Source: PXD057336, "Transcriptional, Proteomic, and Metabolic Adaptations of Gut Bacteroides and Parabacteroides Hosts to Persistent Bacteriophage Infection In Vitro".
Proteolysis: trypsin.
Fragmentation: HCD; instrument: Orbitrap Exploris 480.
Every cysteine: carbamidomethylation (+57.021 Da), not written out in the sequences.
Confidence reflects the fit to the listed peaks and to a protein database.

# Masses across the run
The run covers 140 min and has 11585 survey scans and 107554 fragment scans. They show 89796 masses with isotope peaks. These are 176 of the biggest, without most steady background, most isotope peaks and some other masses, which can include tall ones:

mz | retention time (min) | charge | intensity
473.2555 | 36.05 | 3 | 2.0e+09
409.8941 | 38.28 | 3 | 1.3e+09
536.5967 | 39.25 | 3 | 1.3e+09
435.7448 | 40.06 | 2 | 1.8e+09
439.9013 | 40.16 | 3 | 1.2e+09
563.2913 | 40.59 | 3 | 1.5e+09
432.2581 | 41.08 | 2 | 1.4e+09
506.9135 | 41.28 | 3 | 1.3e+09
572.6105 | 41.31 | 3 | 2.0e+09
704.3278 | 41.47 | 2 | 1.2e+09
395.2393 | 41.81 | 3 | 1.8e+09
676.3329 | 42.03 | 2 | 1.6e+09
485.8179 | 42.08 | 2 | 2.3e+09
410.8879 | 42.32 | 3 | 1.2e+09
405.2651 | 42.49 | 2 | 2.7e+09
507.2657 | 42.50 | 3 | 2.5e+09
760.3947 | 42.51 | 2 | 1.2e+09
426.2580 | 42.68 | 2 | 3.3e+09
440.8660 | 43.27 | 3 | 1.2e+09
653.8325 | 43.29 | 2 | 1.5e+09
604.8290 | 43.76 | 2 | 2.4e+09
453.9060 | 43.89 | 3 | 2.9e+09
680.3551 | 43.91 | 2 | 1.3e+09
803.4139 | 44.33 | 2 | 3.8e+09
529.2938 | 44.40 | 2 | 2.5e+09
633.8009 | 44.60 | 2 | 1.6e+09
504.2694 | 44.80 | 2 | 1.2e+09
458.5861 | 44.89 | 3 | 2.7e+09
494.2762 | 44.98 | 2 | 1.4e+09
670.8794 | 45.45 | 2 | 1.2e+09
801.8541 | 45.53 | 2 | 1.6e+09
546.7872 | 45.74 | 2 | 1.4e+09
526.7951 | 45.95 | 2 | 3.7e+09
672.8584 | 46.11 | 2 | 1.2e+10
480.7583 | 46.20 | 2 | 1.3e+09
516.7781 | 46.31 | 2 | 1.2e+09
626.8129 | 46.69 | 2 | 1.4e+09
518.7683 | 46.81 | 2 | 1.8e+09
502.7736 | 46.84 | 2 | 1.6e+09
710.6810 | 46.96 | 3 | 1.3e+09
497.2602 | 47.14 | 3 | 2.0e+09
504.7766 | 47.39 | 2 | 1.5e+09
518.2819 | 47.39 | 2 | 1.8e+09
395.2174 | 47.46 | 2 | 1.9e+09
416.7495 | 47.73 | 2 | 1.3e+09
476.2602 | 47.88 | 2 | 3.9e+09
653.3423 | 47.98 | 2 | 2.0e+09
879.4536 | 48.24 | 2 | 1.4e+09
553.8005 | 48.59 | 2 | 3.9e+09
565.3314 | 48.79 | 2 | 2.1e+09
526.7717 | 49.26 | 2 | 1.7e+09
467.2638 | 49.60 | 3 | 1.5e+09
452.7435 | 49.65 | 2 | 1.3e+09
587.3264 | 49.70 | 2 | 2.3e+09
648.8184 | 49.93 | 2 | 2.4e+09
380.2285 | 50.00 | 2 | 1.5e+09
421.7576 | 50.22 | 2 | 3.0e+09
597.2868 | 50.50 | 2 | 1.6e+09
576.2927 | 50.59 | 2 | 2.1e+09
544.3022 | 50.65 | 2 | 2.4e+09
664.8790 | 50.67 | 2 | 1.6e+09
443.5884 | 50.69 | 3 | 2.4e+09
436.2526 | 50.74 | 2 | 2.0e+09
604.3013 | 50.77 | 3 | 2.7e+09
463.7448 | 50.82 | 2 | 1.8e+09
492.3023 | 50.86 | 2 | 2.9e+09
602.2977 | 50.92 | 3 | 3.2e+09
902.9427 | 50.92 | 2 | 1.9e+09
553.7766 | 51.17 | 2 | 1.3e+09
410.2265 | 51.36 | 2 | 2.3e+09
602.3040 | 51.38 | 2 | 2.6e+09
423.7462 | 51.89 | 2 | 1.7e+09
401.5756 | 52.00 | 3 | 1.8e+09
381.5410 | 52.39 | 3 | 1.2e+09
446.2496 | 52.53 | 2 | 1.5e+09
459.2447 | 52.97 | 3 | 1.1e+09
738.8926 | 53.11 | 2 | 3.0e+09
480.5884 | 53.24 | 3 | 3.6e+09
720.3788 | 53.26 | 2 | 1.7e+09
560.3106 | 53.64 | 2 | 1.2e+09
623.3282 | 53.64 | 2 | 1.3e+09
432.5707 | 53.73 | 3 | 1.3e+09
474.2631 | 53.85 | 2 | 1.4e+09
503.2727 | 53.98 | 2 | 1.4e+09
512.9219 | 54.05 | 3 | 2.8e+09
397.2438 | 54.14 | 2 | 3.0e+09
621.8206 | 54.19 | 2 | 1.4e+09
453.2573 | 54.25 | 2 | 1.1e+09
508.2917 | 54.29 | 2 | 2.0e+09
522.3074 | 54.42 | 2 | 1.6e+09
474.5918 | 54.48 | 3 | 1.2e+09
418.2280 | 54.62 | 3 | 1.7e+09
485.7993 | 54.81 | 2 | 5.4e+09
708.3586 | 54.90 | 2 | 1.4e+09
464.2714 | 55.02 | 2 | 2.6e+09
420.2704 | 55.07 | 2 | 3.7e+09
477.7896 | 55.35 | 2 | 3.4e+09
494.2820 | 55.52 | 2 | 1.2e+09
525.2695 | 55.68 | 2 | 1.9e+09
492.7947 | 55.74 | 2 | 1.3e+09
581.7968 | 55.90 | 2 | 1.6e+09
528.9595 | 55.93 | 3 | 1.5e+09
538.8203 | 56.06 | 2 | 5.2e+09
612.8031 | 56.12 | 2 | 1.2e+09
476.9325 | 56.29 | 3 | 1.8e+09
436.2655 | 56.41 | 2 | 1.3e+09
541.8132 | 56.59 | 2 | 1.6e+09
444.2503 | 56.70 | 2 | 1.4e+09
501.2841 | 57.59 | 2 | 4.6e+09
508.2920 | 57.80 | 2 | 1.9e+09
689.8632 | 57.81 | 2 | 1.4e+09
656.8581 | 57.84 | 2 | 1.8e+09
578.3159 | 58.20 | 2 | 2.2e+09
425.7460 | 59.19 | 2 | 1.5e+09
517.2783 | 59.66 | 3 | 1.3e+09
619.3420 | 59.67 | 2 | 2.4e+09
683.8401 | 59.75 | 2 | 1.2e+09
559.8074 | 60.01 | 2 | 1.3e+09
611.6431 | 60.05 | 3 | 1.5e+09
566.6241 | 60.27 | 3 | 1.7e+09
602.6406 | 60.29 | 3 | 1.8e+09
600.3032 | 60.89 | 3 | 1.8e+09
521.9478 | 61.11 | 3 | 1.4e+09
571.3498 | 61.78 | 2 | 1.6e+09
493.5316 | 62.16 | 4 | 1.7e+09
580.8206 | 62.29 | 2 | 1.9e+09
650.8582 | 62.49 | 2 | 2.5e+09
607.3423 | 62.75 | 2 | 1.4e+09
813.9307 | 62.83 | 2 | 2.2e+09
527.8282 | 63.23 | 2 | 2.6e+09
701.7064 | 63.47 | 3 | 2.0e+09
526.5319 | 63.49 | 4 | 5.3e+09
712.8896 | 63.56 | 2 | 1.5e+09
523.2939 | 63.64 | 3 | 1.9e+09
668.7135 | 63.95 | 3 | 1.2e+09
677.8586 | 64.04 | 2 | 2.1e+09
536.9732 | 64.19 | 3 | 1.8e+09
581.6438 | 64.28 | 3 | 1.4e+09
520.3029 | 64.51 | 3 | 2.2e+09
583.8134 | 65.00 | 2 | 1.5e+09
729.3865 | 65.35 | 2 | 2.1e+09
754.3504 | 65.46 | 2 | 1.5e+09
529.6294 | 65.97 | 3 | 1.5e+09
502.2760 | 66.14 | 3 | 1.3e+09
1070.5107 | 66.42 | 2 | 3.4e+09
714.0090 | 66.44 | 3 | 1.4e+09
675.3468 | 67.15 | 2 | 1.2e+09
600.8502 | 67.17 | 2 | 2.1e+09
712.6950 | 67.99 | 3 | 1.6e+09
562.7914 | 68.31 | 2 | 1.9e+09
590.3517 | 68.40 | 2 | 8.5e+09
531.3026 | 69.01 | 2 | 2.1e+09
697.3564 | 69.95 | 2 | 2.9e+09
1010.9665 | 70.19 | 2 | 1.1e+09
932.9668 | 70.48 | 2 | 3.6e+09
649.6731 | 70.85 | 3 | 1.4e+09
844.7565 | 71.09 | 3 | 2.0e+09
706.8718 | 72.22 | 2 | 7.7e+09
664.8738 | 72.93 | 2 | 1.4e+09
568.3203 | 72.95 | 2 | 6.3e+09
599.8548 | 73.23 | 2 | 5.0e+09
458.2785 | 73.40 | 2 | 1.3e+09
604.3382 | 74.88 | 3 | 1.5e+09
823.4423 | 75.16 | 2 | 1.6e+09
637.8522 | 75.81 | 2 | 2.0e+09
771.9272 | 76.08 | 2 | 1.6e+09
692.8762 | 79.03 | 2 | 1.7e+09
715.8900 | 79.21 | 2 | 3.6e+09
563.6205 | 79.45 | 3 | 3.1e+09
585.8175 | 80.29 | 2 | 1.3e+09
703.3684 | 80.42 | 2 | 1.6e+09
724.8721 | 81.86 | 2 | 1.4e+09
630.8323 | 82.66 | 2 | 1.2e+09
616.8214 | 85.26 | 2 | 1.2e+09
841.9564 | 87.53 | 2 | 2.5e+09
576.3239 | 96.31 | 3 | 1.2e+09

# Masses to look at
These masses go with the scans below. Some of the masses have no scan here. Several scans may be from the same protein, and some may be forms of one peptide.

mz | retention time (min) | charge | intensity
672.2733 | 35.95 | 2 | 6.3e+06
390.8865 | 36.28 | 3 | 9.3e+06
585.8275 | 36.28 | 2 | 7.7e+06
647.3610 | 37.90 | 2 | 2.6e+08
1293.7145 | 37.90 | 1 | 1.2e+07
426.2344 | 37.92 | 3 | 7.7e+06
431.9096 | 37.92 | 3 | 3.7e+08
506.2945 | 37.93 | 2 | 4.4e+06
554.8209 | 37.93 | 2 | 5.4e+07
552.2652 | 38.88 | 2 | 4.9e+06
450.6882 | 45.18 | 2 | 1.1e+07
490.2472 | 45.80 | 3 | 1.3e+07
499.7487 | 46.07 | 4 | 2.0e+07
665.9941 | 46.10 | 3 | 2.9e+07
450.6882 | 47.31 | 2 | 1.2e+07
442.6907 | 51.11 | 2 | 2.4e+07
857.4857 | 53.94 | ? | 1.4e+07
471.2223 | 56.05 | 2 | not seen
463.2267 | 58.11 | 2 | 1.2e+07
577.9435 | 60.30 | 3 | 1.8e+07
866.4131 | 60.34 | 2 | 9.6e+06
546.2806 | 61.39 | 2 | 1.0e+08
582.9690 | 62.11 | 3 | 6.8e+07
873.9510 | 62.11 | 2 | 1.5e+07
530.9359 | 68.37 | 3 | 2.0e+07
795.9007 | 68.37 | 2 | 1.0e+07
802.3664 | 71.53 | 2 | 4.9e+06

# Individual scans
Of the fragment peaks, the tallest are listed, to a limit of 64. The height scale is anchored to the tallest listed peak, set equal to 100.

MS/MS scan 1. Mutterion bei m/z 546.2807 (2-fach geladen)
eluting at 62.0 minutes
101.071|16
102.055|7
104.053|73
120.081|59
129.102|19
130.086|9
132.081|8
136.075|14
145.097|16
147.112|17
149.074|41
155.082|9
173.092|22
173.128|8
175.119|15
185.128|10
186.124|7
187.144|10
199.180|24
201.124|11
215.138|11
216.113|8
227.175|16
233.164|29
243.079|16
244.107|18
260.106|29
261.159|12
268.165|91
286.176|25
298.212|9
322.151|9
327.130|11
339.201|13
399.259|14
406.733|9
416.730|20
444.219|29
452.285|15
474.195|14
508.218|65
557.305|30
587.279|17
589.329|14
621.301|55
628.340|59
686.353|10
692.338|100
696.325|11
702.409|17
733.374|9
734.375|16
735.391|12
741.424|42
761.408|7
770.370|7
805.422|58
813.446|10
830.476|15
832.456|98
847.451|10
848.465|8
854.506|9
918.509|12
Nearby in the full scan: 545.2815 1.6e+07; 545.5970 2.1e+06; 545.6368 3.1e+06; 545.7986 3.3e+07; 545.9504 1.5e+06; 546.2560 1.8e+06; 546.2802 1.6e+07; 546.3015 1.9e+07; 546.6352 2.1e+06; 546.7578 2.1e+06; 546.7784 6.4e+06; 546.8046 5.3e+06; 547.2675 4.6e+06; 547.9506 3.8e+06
Ions assigned: y7 832.456 | imm M 104.053 | imm F 120.081 | b2 260.106 | y7++ 416.730 | y1-H2O 129.102 | y1 147.112 | internal-PNDFI 587.279 | imm Q 101.071 | b2-NH3 243.079 | internal-PNDF 474.195 | internal-PND 327.130 | internal-PNDFIV 686.353 | y1-NH3 130.086
First choice: MQPNDFIVK
Conf.: fairly confident, 90%
Looks chimeric with: ATILALGEM[+15.9949]R, 2+, precursor 545.80. Ions: b2 173.092 | y1 175.119 | b3 286.176 | y2 322.151 | b4 399.259 | y4 508.218 | y5 621.301 | y6 692.338 | y7 805.422 | y8 918.509

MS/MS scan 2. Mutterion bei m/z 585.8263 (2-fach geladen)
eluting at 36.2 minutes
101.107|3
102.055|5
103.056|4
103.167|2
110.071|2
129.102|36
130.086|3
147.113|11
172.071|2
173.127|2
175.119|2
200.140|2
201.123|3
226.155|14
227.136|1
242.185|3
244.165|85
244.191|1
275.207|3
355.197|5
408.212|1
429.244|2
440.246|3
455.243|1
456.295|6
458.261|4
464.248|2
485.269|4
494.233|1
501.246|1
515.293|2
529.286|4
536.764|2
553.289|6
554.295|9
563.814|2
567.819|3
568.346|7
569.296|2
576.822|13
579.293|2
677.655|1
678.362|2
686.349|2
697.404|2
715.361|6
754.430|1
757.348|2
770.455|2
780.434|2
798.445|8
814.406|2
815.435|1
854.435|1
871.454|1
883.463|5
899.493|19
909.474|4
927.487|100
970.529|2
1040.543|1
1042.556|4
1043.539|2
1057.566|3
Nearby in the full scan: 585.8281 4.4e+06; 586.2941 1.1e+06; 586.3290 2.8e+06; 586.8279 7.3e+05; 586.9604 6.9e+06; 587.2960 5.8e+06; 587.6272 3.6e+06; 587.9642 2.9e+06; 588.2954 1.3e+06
Ions assigned: b9 927.487 | y2 244.165 | y1-H2O 129.102 | a9 899.493 | y2-H2O 226.155 | parent-H2O++ 576.822 | y1 147.113 | b8 798.445 | y7 715.361 | b4 456.295 | y3-H2O 355.197 | imm E 102.055 | y10++ 529.286 | b9-H2O 909.474 | y10 1057.566 | b2 201.123 | imm K 101.107 | y1-NH3 130.086 | b8-H2O 780.434 | b9++ 464.248 | a2 173.127 | y9 970.529 | a8 770.455 | b7 697.404 | y10-NH3 1040.543 | y8-NH3 854.435 | y8 871.454 | y2-NH3 227.136 | b9-H2O++ 455.243
First choice: ISVRPSGTEPK
Conf.: confident, 99%

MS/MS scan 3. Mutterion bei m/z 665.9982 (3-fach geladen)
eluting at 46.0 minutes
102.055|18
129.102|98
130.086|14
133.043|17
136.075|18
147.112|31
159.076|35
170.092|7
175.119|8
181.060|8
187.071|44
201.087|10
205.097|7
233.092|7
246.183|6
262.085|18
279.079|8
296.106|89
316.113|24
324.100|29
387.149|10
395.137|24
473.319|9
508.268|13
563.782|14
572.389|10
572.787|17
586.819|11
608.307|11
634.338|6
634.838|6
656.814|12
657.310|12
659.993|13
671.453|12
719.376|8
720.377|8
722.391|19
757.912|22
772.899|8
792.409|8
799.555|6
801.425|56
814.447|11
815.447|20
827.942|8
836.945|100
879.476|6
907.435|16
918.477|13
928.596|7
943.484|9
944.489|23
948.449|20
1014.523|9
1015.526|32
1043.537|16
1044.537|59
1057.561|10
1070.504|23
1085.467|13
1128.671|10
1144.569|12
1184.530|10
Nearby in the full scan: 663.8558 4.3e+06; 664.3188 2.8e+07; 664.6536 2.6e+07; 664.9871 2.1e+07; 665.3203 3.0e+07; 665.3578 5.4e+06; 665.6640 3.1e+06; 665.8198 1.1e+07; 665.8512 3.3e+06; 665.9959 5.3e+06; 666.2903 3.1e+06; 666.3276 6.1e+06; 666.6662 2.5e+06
Ions assigned: y16++ 836.945 | y1-H2O 129.102 | a2 296.106 | y15++ 801.425 | internal-AD 187.071 | internal-AS 159.076 | y1 147.112 | b2 324.100 | internal-DAE 316.113 | b3 395.137 | y14++ 757.912 | y13++ 722.391 | imm Y 136.075 | imm E 102.055 | a1 133.043 | y1-NH3 130.086 | y17++ 918.477 | parent-H2O+++ 659.993 | y6 671.453 | internal-ADAE 387.149 | y5 572.389 | internal-AE 201.087 | y10 1128.671 | y4 473.319 | y16-H2O++ 827.942 | y8 928.596 | y7 799.555
First choice: CYASADAEAEEKVVAVRK
Conf.: confident, 99%

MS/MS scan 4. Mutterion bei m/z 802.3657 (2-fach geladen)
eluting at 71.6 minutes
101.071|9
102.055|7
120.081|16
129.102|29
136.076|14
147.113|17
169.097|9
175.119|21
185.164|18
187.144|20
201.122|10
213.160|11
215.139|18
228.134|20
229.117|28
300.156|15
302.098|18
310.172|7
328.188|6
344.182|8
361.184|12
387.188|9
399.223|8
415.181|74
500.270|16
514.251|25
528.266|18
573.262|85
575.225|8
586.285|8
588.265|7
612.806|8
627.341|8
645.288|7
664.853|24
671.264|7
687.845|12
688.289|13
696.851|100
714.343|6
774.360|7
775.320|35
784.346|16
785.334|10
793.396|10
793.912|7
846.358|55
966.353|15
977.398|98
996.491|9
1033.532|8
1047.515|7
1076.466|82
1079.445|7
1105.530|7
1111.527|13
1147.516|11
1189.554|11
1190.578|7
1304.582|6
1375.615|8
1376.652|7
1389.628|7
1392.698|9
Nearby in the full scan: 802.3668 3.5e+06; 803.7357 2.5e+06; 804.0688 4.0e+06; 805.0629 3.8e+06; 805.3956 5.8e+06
Ions assigned: y9 977.398 | y5 573.262 | y10 1076.466 | b4 415.181 | y8 846.358 | y7 775.320 | b2 229.117 | y1 175.119 | b5 528.266 | internal-DAD 302.098 | internal-IV-CO 185.164 | a5 500.270 | b3 300.156 | y6 688.289 | y3 361.184 | y11 1189.554 | internal-IV 213.160 | a2 201.122 | a4 387.188 | internal-ADIV 399.223 | y13 1375.615 | y6-NH3 671.264 | internal-DIV 328.188 | y12 1304.582
First choice: IDADIVMASDPDADR
Conf.: leaning, 75%
Runners-up: IDADLVMASDPDADR [doubtful, 20%]
Mass alone cannot separate the I and L versions.

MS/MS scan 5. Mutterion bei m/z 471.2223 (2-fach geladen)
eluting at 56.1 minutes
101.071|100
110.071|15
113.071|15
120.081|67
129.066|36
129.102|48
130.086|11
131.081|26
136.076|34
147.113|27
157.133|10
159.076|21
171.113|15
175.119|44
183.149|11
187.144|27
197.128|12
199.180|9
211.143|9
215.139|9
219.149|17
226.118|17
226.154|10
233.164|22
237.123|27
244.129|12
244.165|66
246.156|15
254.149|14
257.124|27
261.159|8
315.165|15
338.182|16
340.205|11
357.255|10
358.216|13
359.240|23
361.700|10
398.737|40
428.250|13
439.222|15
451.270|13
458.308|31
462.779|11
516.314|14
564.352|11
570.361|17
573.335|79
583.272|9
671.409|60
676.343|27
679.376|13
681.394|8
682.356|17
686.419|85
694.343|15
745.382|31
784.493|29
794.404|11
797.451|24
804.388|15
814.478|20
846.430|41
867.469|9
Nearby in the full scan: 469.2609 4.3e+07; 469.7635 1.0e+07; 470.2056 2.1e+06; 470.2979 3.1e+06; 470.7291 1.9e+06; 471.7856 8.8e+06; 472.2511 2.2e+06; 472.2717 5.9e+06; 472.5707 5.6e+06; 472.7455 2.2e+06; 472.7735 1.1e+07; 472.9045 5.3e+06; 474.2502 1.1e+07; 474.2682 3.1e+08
Ions assigned: y1 175.119 | imm Y 136.076 | y2 338.182 | parent-CH4SO++ 439.222 | y3 451.270 | y5 679.376 | y6 794.404 | y4 564.352
First choice: M[+15.9949]DDLIYR
Conf.: fairly confident, 90%
Looks chimeric with: GAQLDVLAR, 2+, precursor 471.77. Ions: b2 129.066 | y2 246.156 | b3 257.124 | y3 359.240 | y4 458.308 | y5 573.335 | y6 686.419 | y7 814.478

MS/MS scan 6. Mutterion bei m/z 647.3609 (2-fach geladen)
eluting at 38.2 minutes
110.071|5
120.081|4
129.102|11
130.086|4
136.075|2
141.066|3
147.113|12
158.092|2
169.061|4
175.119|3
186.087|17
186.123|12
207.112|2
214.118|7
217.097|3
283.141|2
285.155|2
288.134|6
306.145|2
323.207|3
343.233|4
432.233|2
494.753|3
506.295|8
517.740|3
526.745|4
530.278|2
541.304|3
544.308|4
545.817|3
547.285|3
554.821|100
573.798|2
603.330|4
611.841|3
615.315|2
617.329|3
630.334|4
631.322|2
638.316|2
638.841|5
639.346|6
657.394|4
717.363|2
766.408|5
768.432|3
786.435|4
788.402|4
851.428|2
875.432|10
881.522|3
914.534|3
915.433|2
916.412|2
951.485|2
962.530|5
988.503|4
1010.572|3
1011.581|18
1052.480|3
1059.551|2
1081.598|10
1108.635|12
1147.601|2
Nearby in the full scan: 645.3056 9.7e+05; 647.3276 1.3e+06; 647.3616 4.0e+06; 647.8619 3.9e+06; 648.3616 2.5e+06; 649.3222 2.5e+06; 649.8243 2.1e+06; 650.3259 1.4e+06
Ions assigned: y11++ 554.821 | y10 1011.581 | b2 186.087 | y11 1108.635 | y1 147.113 | y1-H2O 129.102 | y10++ 506.295 | parent-NH3++ isotope 639.346 | parent-NH3++ 638.841 | y8 786.435 | b2-NH3 169.061 | y1-NH3 130.086 | y3 343.233 | y6 544.308 | y12-NH3++ 603.330 | y7 657.394 | y12++ 611.841 | y9 914.534 | internal-PPK 323.207 | y11-H2O++ 545.817 | a2 158.092 | b10 951.485 | b3 283.141 | b12 1147.601
First choice: ANPPKEIGGSPVK
Conf.: confident, 99%

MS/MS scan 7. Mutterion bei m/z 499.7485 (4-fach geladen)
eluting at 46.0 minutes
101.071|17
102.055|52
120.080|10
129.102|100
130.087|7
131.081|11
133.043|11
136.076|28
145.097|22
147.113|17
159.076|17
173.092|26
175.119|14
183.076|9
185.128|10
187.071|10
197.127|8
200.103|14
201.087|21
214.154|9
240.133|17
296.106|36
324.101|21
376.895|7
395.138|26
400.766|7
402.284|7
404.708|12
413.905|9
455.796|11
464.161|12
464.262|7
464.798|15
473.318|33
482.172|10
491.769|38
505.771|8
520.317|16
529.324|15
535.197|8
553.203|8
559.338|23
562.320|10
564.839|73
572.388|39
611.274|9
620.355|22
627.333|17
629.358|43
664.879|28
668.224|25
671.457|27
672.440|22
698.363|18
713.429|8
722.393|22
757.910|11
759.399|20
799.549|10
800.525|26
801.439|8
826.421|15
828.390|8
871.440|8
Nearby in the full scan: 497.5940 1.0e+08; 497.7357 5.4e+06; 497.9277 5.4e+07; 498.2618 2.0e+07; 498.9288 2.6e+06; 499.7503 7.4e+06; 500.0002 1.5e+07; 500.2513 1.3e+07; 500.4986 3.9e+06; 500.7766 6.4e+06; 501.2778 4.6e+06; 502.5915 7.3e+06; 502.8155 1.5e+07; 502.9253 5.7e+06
The same neutral mass as scan 3, at another charge and at about the same time. Shared peaks include scan 3's b3, y1, y4, y5, y6, y7, y13++ and y14++.
Ions assigned: y1-H2O 129.102 | y10++ 564.839 | imm E 102.055 | y11++ 629.358 | y5 572.388 | a2 296.106 | y4 473.318 | imm Y 136.076 | y12++ 664.879 | y6 671.457 | internal-AE-CO 173.092 | b3 395.138 | y13++ 722.393 | y11-H2O++ 620.355 | internal-AE 201.087 | b2 324.101 | internal-AS 159.076 | y1 147.113 | y9-H2O++ 520.317 | y8++ 464.798 | y9++ 529.324 | b4-H2O 464.161 | y14++ 757.910 | y8-H2O++ 455.796 | internal-AS-CO 131.081 | a1 133.043 | b4 482.172 | internal-AD 187.071 | y7 799.549 | internal-AE-H2O 183.076 | b5-H2O 535.197 | b5 553.203 | y3 402.284 | y10+++ 376.895 | y1-NH3 130.087
First choice: CYASADAEAEEKVVAVRK
Conf.: confident, 99%

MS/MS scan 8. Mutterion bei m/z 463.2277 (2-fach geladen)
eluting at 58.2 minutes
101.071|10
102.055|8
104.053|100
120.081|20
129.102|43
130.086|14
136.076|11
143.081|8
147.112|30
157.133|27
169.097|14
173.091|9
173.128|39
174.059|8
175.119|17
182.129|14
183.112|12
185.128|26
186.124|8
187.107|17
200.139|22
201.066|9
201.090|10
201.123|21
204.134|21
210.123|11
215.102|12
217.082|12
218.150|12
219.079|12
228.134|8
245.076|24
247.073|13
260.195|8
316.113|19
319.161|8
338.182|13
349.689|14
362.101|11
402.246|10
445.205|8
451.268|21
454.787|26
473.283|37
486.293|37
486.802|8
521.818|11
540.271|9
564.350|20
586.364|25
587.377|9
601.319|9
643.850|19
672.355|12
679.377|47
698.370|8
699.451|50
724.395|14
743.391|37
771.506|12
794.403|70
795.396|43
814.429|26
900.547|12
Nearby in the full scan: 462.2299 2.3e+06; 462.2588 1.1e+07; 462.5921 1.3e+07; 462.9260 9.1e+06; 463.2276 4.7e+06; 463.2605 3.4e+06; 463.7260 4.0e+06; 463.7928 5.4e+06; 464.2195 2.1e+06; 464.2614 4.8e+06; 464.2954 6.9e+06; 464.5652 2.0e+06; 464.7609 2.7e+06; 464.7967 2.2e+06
Compared with scan 5, the neutral mass is about 15.99 Da lighter. Recurring here: scan 5's y1, y2, y3, y4, y5 and y6.
Ions assigned: imm M 104.053 | y6 794.403 | y5 679.377 | y3 451.268 | y4 564.350 | y1 175.119 | y2 338.182 | b2 247.073 | a2 219.079 | imm Y 136.076 | b3 362.101
First choice: MDDLIYR
Conf.: confident, 99%

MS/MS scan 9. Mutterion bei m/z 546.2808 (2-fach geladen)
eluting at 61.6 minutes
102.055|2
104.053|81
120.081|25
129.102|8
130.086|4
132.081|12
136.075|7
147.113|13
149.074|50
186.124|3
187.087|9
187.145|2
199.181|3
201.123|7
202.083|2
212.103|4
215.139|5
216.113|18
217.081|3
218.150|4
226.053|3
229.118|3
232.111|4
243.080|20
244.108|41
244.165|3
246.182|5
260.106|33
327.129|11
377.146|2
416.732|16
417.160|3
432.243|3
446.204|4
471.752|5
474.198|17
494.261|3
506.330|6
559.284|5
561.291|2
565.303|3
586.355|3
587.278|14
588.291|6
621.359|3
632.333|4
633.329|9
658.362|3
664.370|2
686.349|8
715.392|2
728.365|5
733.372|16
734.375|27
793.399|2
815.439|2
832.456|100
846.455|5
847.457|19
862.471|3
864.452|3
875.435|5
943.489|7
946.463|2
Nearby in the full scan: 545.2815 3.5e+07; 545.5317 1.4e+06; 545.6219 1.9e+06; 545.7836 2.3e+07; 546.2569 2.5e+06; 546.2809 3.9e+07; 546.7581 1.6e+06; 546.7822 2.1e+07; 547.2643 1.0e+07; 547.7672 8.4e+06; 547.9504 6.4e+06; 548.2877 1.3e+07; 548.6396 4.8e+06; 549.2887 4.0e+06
The same precursor as scan 1 and at about the same time. Recurring here: that scan's b2, y1, y7 and y7++.
Ions assigned: y7 832.456 | imm M 104.053 | b2 260.106 | imm F 120.081 | b2-NH3 243.080 | internal-PNDF 474.198 | y7++ 416.732 | internal-PNDFI 587.278 | y1 147.113 | internal-PND 327.129 | y1-H2O 129.102 | internal-PNDFIV 686.349 | y8-NH3 943.489 | y4 506.330 | y8-H2O++ 471.752 | y2 246.182 | y1-NH3 130.086 | internal-PN 212.103 | a2 232.111 | y5 621.359 | internal-NDF 377.146
First choice: MQPNDFIVK
Conf.: confident, 99%
Looks chimeric with: GWITAEDVAK, 2+, precursor 545.28. Ions: y2 218.150 | b2 244.108 | y4 432.243 | y5 561.291 | y7 733.372 | y8 846.455

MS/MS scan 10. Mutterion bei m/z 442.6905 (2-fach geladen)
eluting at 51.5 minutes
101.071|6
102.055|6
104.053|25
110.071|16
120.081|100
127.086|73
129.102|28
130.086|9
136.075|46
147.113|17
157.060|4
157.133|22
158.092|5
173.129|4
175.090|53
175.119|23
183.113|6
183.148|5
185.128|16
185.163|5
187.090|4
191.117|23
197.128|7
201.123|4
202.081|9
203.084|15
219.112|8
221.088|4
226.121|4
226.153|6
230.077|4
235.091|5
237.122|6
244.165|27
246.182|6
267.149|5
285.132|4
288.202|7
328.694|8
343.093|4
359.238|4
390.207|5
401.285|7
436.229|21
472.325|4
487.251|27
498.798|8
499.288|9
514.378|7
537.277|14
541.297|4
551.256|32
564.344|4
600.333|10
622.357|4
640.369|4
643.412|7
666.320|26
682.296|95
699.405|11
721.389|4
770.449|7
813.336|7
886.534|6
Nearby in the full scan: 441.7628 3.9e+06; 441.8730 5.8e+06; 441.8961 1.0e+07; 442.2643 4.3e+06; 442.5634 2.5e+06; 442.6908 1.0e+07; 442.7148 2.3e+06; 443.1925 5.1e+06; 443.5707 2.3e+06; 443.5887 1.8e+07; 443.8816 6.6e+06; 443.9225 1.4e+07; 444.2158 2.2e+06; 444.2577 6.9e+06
Ions assigned: imm F 120.081 | y5 682.296 | a2 175.090 | y4 551.256 | imm M 104.053 | y1 175.119 | y3 436.229 | b2 203.084 | y6 813.336 | y1-NH3 158.092
First choice: AMMDNFR
Conf.: confident, 99%

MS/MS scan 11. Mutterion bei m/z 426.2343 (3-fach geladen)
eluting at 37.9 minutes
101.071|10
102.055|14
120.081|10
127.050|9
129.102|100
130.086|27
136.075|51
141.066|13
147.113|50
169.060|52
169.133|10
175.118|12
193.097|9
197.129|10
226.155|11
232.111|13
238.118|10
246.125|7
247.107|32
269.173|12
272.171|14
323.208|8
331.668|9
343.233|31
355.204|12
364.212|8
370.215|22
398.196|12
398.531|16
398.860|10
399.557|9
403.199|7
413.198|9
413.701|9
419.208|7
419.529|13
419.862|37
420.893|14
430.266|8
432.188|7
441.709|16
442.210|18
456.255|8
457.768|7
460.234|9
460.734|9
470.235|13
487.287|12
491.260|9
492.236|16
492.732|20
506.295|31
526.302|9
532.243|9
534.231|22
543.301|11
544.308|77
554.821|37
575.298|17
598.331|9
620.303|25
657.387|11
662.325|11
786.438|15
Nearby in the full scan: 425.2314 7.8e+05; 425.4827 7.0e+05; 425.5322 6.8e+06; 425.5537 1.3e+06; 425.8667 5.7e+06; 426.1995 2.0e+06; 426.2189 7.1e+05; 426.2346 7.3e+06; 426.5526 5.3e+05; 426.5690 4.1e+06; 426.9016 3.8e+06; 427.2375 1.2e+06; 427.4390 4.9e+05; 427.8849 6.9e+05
Against scan 6, this peptide measures about 17.03 Da lighter. The peaks in common include that scan's y1, y3, y6, y7, y8, y10++ and y11++. Shifted by that mass: scan 6's b2 to 169.060.
Ions assigned: y1-H2O 129.102 | y6 544.308 | b2 169.060 | y1 147.113 | y11++ 554.821 | y10++ 506.295 | y3 343.233 | y1-NH3 130.086 | b6 620.303 | y11+++ 370.215 | y8 786.438 | imm E 102.055 | a2 141.066 | y5 487.287 | y7 657.387 | a3 238.118 | y6-H2O 526.302 | b5 491.260 | internal-PPK 323.208 | y4 430.266 | y9++ 457.768
First choice: AN[-17.0265]PPKEIGGSPVK
Conf.: leaning, 75%

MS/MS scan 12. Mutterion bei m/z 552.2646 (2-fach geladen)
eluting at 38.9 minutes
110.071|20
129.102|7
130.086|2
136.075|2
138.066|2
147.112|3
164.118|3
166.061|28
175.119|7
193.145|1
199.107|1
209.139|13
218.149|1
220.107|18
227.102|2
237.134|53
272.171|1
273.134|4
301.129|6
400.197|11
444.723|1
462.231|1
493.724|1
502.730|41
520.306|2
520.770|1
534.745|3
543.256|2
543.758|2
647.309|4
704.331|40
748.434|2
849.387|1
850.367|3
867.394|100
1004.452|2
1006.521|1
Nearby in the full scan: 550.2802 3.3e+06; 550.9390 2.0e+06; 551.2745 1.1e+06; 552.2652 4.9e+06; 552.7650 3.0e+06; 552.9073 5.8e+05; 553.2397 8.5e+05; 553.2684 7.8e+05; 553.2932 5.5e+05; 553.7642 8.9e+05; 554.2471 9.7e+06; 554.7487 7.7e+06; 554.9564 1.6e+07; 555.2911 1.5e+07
Ions assigned: y6 704.331 | b3 400.197 | y1 175.119 | b2 301.129 | y5 647.309 | a2 273.134 | parent-H2O++ isotope 543.758 | parent-H2O++ 543.256
First choice: WNVGDNDKR
Conf.: tentative, 50%

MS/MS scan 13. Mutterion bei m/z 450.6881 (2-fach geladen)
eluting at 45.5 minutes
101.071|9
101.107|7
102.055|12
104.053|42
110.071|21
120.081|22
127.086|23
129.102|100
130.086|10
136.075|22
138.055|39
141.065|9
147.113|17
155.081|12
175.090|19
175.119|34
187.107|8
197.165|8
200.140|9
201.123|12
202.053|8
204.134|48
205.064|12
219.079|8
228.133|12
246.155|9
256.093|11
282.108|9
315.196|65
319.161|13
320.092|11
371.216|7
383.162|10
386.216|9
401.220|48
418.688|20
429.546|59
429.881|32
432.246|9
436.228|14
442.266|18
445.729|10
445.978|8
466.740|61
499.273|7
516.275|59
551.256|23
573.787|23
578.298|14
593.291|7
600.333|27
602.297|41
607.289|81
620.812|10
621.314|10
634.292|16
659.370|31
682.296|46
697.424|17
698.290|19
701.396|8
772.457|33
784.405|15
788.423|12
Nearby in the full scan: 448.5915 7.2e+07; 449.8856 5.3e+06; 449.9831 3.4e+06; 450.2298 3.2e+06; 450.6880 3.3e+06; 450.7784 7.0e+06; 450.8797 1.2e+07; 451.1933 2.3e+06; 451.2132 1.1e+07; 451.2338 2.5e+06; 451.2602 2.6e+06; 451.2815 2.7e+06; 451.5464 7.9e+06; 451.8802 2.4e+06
Compared with scan 10, the neutral mass is about 16.00 Da heavier. The peaks in common include scan 10's y1, y3, y4 and y5. Moved by the same mass: scan 10's b2 to 219.079.
Ions assigned: y5 682.296 | imm M 104.053 | y1 175.119 | y4 551.256 | imm F 120.081 | parent-CH4SO++ 418.688 | y3 436.228 | b2-CH4SO 155.081 | b2 219.079
First choice: AM[+15.9949]MDNFR
Conf.: fairly confident, 90%
Looks chimeric with: KLNLLDGK, 2+, precursor 450.78. Ions: y1 147.113 | y2 204.134 | y3 319.161 | y4 432.246 | y6 659.370 | b6 697.424 | y7 772.457

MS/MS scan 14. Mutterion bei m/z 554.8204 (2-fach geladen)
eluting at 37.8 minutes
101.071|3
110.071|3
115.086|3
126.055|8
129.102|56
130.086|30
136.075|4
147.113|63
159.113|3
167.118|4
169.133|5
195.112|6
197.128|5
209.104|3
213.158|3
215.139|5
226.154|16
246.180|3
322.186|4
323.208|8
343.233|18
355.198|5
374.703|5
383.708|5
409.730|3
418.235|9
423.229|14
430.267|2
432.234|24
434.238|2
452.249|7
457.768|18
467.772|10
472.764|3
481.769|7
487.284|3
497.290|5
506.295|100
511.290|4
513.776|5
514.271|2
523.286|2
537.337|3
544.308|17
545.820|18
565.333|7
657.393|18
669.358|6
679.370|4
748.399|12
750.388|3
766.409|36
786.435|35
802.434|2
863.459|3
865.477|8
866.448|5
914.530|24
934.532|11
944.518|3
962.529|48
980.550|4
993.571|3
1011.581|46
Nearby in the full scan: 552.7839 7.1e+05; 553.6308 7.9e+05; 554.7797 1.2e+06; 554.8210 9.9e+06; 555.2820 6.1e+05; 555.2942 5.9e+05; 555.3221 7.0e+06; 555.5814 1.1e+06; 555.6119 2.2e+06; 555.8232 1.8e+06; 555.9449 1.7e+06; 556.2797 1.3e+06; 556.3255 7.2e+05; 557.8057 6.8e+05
Compared with scan 6, the neutral mass is about 185.08 Da lighter. The two peak together, so the shorter may have broken off the longer in the ion source. Recurring here: scan 6's y1, y3, y6, y7, y8, y9, y10 and y10++. Moved by the same mass: that scan's b10 to 766.409 (b8 here), b12 to 962.529 (b10 here).
Ions assigned: y10++ 506.295 | y1 147.113 | y1-H2O 129.102 | b10 962.529 | y10 1011.581 | b8 766.409 | y8 786.435 | y1-NH3 130.086 | b9++ 432.234 | y9 914.530 | y3 343.233 | y9++ 457.768 | parent-H2O++ 545.820 | y7 657.393 | y6 544.308 | internal-PK 226.154 | b9-H2O++ 423.229 | b8-H2O 748.399 | a10 934.532 | b3 323.208 | b4 452.249 | b10++ 481.769 | b5 565.333 | b2 195.112 | internal-PKE 355.198 | b8++ 383.708 | b8-H2O++ 374.703 | y10-H2O++ 497.290 | internal-PV-CO 169.133 | internal-PV 197.128 | b7 679.370 | a2 167.118 | b10-H2O 944.518 | y2 246.180 | a5 537.337 | b10-H2O++ 472.764 | y5 487.284 | y10-H2O 993.571 | b9 863.459 | y4 430.267 | b4-H2O 434.238
First choice: PPKEIGGSPVK
Conf.: confident, 99%

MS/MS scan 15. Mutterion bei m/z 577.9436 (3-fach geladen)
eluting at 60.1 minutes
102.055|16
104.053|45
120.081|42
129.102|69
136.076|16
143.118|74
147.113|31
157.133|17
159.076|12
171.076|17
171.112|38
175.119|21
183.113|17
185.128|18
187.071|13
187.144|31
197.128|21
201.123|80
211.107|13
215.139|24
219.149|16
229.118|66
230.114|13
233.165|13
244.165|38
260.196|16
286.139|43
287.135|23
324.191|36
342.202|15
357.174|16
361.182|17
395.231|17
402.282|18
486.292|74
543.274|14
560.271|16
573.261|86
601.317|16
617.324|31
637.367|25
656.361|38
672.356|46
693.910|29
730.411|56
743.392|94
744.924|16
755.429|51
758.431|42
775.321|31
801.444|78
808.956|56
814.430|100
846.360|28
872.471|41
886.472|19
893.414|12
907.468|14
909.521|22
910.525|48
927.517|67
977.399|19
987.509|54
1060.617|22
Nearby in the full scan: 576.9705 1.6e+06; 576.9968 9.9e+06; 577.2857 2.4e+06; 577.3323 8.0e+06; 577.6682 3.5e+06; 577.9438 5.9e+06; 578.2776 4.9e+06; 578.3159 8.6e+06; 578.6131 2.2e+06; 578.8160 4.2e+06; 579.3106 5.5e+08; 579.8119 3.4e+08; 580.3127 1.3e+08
Ions assigned: y5 573.261 | b7 755.429 | imm M 104.053 | b6 656.361 | y7 775.321 | y8 846.360 | y5++ 287.135 | y1 175.119 | y9 977.399 | b8 886.472 | y3 361.182 | b5 543.274
First choice: KIDADIVMASDPDADR
Conf.: confident, 99%
Looks chimeric with: EVLAAADPELK, 2+, precursor 578.32. Ions: y1 147.113 | b2 229.118 | y2 260.196 | b3 342.202 | y4 486.292 | y5 601.317 | y6 672.356 | y7 743.392 | y8 814.430 | y9 927.517

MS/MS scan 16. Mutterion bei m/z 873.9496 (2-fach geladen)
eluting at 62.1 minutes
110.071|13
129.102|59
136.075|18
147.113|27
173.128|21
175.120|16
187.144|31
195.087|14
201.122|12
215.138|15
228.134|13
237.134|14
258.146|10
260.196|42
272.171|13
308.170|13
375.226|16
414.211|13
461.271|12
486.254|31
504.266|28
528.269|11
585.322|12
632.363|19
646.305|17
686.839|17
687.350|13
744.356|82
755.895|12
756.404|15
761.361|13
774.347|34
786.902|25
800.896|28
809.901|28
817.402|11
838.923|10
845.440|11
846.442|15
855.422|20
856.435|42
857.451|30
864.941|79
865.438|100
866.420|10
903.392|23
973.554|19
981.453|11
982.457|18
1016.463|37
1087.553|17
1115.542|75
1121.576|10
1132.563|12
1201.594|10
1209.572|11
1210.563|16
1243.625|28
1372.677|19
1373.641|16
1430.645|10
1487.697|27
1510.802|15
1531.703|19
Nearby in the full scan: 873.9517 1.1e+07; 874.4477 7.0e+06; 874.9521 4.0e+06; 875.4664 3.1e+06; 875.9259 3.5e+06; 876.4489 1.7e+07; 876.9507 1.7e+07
Ions assigned: parent-NH3++ 865.438 | b12++ 744.356 | parent-H2O++ 864.941 | b9 1115.542 | y1-H2O 129.102 | y2 260.196 | b8 1016.463 | b6 774.347 | y4-H2O 486.254 | b10 1243.625 | y4 504.266 | b13++ 800.896 | y1 147.113 | b12 1487.697 | y13-H2O++ 786.902 | b7 903.392 | y5 632.363 | y8 973.554 | b11 1372.677 | b11++ 686.839 | y3 375.226 | b4 528.269 | y10-H2O 1201.594 | internal-KE 258.146
First choice: RLEEMDEIVKEDLK
Conf.: confident, 99%

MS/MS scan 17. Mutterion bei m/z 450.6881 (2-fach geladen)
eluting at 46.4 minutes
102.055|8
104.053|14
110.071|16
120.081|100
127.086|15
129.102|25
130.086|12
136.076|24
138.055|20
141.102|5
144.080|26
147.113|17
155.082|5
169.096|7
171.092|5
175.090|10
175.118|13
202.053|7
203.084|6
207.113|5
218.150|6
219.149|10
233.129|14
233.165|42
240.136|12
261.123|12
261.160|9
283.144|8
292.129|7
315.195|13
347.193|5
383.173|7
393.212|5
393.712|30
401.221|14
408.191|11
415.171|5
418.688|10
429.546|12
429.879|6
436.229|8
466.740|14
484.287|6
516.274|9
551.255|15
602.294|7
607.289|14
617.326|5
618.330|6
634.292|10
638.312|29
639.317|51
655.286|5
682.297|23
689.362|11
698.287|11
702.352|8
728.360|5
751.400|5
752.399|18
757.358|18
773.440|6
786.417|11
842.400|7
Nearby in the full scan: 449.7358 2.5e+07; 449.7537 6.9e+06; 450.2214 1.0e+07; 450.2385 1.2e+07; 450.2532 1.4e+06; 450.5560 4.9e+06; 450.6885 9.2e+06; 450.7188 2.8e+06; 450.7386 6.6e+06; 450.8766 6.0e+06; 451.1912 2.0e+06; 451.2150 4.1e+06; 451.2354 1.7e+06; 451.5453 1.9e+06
Same precursor as scan 13. A modification may sit on another residue here, which would move the fragments between the two sites. The peaks in common include that scan's y1, y3 and y4.
Ions assigned: imm F 120.081 | y4 551.255 | imm M 104.053 | y1 175.118 | y5 698.287 | parent-CH4SO++ 418.688 | a2 175.090 | y5-CH4SO 634.292 | y3 436.229 | y6-CH4SO++ 383.173 | b2 203.084 | y6++ 415.171
First choice: AMM[+15.9949]DNFR
Conf.: leaning, 70%
Runners-up: AM[+15.9949]MDNFR [doubtful, 25%]
The peaks do not settle the modification site.

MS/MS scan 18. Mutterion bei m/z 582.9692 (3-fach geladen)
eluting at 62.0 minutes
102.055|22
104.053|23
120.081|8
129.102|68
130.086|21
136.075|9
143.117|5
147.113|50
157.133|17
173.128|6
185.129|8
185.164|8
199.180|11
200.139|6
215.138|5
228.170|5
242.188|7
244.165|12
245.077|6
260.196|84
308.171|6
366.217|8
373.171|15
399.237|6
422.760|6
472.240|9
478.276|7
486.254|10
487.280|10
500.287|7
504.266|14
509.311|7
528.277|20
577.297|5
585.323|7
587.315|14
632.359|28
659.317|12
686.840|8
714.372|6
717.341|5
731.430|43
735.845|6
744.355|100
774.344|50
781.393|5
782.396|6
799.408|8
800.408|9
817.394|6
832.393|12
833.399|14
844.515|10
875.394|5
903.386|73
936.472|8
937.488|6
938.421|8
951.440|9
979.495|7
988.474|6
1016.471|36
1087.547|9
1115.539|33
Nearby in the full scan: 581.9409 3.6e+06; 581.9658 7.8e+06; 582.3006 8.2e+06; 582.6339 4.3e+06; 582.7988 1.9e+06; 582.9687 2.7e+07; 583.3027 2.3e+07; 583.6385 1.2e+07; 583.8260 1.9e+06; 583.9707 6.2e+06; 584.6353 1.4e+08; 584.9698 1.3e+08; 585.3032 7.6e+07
Same neutral mass as scan 16, in a different charge state and at about the same time. The peaks in common include scan 16's b8, b9, b11++, b12++, y1, y2, y4 and y5.
Ions assigned: b12++ 744.355 | y2 260.196 | b7 903.386 | y1-H2O 129.102 | y1 147.113 | b6 774.344 | y6 731.430 | b8 1016.471 | b9 1115.539 | y5 632.359 | imm M 104.053 | imm E 102.055 | y1-NH3 130.086 | b4 528.277 | internal-KED 373.171 | y4 504.266 | b5 659.317 | y4-H2O 486.254 | y7 844.515 | y8++ 487.280 | a9 1087.547 | internal-VKED 472.240 | b11++ 686.840 | y6++ 366.217 | y8-H2O++ 478.276 | y2-H2O 242.188 | internal-DE 245.077 | b3 399.237 | y7++ 422.760 | y5-NH3++ 308.171 | a8 988.474 | b12-NH3++ 735.845 | parent-NH3+++ 577.297 | internal-VK 228.170 | a7 875.394
First choice: RLEEMDEIVKEDLK
Conf.: confident, 99%

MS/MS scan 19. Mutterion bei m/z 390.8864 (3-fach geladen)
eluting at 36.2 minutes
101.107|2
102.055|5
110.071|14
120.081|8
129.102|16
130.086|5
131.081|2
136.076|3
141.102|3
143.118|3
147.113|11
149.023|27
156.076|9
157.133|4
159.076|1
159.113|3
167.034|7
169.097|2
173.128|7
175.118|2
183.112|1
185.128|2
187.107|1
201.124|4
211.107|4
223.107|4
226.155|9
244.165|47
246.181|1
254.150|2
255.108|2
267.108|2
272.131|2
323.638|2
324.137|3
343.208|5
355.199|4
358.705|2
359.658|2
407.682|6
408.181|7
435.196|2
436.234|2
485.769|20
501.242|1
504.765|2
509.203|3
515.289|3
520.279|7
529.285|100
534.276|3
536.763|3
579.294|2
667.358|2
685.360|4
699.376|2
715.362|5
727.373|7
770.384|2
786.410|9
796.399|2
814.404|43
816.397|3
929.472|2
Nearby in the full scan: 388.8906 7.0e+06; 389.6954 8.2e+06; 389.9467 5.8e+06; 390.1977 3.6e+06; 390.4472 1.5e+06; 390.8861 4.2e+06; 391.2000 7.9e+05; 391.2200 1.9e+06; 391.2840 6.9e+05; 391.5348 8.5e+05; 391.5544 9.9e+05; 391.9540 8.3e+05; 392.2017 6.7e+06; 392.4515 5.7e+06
The same neutral mass as scan 2, at another charge and at about the same time. Shared peaks include scan 2's b2, y1, y2, y7 and y10++.
Ions assigned: y10++ 529.285 | y2 244.165 | y9++ 485.769 | y1-H2O 129.102 | y1 147.113 | y2-H2O 226.155 | a2 173.128 | y10-H2O++ 520.279 | y1-NH3 130.086 | internal-SVR 343.208 | y7 715.362 | imm E 102.055 | b2 201.124 | y3-H2O 355.199 | imm K 101.107 | y8++ 436.234 | internal-GT-CO 131.081 | internal-GT 159.076 | b2-H2O 183.112 | y3++ 187.107
First choice: ISVRPSGTEPK
Conf.: confident, 99%

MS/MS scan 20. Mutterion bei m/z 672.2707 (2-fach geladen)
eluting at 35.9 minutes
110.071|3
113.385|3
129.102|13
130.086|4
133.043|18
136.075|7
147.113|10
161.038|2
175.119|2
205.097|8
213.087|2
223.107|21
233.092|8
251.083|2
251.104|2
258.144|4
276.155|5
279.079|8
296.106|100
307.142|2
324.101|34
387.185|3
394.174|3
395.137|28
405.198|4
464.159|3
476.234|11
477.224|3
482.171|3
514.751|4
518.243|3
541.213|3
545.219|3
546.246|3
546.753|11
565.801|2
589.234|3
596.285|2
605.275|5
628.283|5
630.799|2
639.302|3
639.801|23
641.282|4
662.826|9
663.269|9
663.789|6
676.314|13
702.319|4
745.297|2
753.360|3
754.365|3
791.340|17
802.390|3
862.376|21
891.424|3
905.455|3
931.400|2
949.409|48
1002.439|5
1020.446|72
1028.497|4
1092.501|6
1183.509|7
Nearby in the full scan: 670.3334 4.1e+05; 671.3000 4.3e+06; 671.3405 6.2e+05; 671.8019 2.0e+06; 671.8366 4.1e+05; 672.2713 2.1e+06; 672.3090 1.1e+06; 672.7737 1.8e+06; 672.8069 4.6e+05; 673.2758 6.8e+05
Relative to scan 7, the neutral mass is about 652.44 Da lighter. Recurring here: that scan's b2, b3, b4 and y1.
Ions assigned: a2 296.106 | y10 1020.446 | y9 949.409 | b2 324.101 | b3 395.137 | y8 862.376 | a1 133.043 | y7 791.340 | y1-H2O 129.102 | y6 676.314 | y4 476.234 | y1 147.113 | parent-H2O++ 663.269 | imm Y 136.075 | y11 1183.509 | y2 276.155 | y5 605.275 | y10-H2O 1002.439 | y1-NH3 130.086 | y3 405.198 | y2-H2O 258.144 | b4-H2O 464.159 | b4 482.171 | y3-H2O 387.185 | y9-H2O 931.400
First choice: CYASADAEAEEK
Conf.: confident, 99%
Looks chimeric with: SYGGSHIVM[+15.9949]SCK, 2+, precursor 671.30. Ions: b2 251.104 | y2 307.142 | y3 394.174 | y4 541.213 | b6 589.234 | b7 702.319 | y6 753.360

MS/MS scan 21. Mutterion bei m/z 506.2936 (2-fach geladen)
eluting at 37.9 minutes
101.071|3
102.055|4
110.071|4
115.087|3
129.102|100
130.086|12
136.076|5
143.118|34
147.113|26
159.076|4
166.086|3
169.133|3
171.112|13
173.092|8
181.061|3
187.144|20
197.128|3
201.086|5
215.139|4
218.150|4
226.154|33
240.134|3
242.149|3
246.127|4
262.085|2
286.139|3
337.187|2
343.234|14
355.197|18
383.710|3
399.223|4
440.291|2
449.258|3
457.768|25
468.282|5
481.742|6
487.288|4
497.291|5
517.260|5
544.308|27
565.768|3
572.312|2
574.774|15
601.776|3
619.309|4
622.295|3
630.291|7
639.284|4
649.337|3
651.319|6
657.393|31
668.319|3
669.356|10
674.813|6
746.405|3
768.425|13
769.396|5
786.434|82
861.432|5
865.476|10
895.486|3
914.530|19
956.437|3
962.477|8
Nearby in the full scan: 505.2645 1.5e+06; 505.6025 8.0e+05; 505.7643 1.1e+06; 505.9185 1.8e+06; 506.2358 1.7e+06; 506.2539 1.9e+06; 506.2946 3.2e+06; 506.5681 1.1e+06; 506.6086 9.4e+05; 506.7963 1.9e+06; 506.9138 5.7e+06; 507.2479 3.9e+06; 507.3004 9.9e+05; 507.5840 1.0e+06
Relative to scan 14, the neutral mass is about 97.05 Da lighter. The two peak together, so the shorter may have broken off the longer in the ion source. Shared peaks include that scan's y1, y3, y5, y6, y7, y8, y9 and y9++. Shifted by that mass, divided by the ion's charge: that scan's b3 to 226.154 (b2 here), b4 to 355.197 (b3 here), b5 to 468.282 (b4 here), b8 to 669.356 (b7 here), b9++ to 383.710 (b8++ here).
Ions assigned: y1-H2O 129.102 | y8 786.434 | internal-IG-CO 143.118 | b2 226.154 | y7 657.393 | y6 544.308 | y1 147.113 | y9++ 457.768 | y9 914.530 | b3 355.197 | y3 343.234 | y8-H2O 768.425 | internal-IG 171.112 | y1-NH3 130.086 | b9 865.476 | b7 669.356 | parent-H2O++ 497.291 | b4 468.282 | y5 487.288 | imm E 102.055 | y9-NH3++ 449.258 | internal-PV 197.128 | b8++ 383.710 | internal-PV-CO 169.133 | b3-H2O 337.187
First choice: PKEIGGSPVK
Conf.: confident, 99%

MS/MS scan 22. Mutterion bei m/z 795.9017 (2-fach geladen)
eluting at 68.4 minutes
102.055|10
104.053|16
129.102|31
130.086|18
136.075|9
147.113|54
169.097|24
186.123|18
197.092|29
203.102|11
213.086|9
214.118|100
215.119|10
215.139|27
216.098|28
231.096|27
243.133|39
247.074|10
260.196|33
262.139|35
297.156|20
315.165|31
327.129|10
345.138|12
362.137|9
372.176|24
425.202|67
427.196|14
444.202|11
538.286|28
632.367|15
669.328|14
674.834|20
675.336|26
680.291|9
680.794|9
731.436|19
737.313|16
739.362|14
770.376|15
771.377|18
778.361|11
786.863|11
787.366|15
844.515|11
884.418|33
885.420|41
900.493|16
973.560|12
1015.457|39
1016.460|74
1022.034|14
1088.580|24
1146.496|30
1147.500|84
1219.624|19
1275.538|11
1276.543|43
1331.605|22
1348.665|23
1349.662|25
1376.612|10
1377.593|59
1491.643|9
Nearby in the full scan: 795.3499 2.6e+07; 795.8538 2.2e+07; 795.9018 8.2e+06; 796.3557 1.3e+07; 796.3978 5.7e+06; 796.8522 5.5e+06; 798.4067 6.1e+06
Compared with scan 16, the neutral mass is about 156.10 Da lighter. Recurring here: that scan's y1, y2, y5 and y8. Moved by the same mass: scan 16's b4 to 372.176 (b3 here), b12 to 1331.605 (b11 here).
Ions assigned: y1 147.113 | b2 243.133 | y2 260.196 | y1-H2O 129.102 | a2 215.139 | y11++ isotope 675.336 | y11 isotope 1349.662 | b3 372.176 | y9 1088.580 | y11 1348.665 | b11 1331.605 | y11++ 674.834 | y6 731.436 | y10 1219.624 | y1-NH3 130.086 | imm M 104.053 | y5 632.367 | y12++ 739.362 | y8 973.560 | y7 844.515 | imm E 102.055
First choice: LEEMDEIVKEDLK
Conf.: confident, 99%
Looks chimeric with: VNTEMMNTMIYDK, 2+, precursor 795.35. Ions: b2 214.118 | y2 262.139 | b3 315.165 | y3 425.202 | y4 538.286 | y5 669.328 | y6 770.376 | y7 884.418 | y8 1015.457 | y9 1146.496 | y10 1275.538

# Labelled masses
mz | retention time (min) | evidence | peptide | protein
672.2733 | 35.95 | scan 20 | CYASADAEAEEK | Phospho-sugar mutase (A0A415N1S1)
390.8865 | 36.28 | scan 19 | ISVRPSGTEPK | Phospho-sugar mutase (A0A415N1S1)
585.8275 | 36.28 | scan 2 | ISVRPSGTEPK | Phospho-sugar mutase (A0A415N1S1)
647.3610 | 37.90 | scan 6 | ANPPKEIGGSPVK | Phospho-sugar mutase (A0A415N1S1)
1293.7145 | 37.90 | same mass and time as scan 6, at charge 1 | ANPPKEIGGSPVK | Phospho-sugar mutase (A0A415N1S1)
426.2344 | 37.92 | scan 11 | AN[-17.0265]PPKEIGGSPVK (uncertain) | Phospho-sugar mutase (A0A415N1S1), if the peptide is right
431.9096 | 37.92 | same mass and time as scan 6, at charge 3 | ANPPKEIGGSPVK | Phospho-sugar mutase (A0A415N1S1)
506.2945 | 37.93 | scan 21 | PKEIGGSPVK | Phospho-sugar mutase (A0A415N1S1)
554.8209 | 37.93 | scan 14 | PPKEIGGSPVK | Phospho-sugar mutase (A0A415N1S1)
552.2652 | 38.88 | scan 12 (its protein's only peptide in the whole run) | WNVGDNDKR (uncertain) | Sugar transferase (A0AAP3SJM2), if the peptide is right (rests on one peptide)
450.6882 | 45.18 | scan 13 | AM[+15.9949]MDNFR | Phospho-sugar mutase (A0A415N1S1)
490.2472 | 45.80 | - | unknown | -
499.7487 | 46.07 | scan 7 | CYASADAEAEEKVVAVRK | Phospho-sugar mutase (A0A415N1S1)
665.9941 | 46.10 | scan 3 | CYASADAEAEEKVVAVRK | Phospho-sugar mutase (A0A415N1S1)
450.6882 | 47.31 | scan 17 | AMM[+15.9949]DNFR (site uncertain) | Phospho-sugar mutase (A0A415N1S1)
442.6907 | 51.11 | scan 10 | AMMDNFR | Phospho-sugar mutase (A0A415N1S1)
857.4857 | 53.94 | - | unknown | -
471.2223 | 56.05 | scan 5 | M[+15.9949]DDLIYR | Uncharacterized protein (A0A6N2X6U1)
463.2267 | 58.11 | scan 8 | MDDLIYR | Uncharacterized protein (A0A6N2X6U1)
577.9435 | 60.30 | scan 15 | KIDADIVMASDPDADR | Phospho-sugar mutase (A0A415N1S1)
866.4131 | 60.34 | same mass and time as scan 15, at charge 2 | KIDADIVMASDPDADR | Phospho-sugar mutase (A0A415N1S1)
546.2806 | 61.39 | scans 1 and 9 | MQPNDFIVK | Phospho-sugar mutase (A0A415N1S1)
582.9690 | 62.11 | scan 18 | RLEEMDEIVKEDLK | Uncharacterized protein (A0A6N2X6U1)
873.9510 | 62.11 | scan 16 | RLEEMDEIVKEDLK | Uncharacterized protein (A0A6N2X6U1)
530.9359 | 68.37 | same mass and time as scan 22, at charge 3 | LEEMDEIVKEDLK | Uncharacterized protein (A0A6N2X6U1)
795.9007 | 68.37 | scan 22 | LEEMDEIVKEDLK | Uncharacterized protein (A0A6N2X6U1)
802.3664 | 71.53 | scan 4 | IDADIVMASDPDADR (I or L uncertain) | Phospho-sugar mutase (A0A415N1S1)

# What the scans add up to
- Scans 1, 2, 3, 4, 6, 7, 9, 10, 13, 14, 15, 17, 19, 20 and 21: 10 peptides of Phospho-sugar mutase (DWZ95_18470, A0A415N1S1, Bacteroides intestinalis). These scans cover residues 296-311, 349-357, 475-494, 533-543 and 559-576 of its 580 residues. Scan 11 may belong here too.
- Scans 5, 8, 16, 18 and 22: 3 peptides of Uncharacterized protein (BILFYP9_04275, A0A6N2X6U1, Bacteroides intestinalis). These scans cover residues 1-7 and 56-69 of its 69 residues.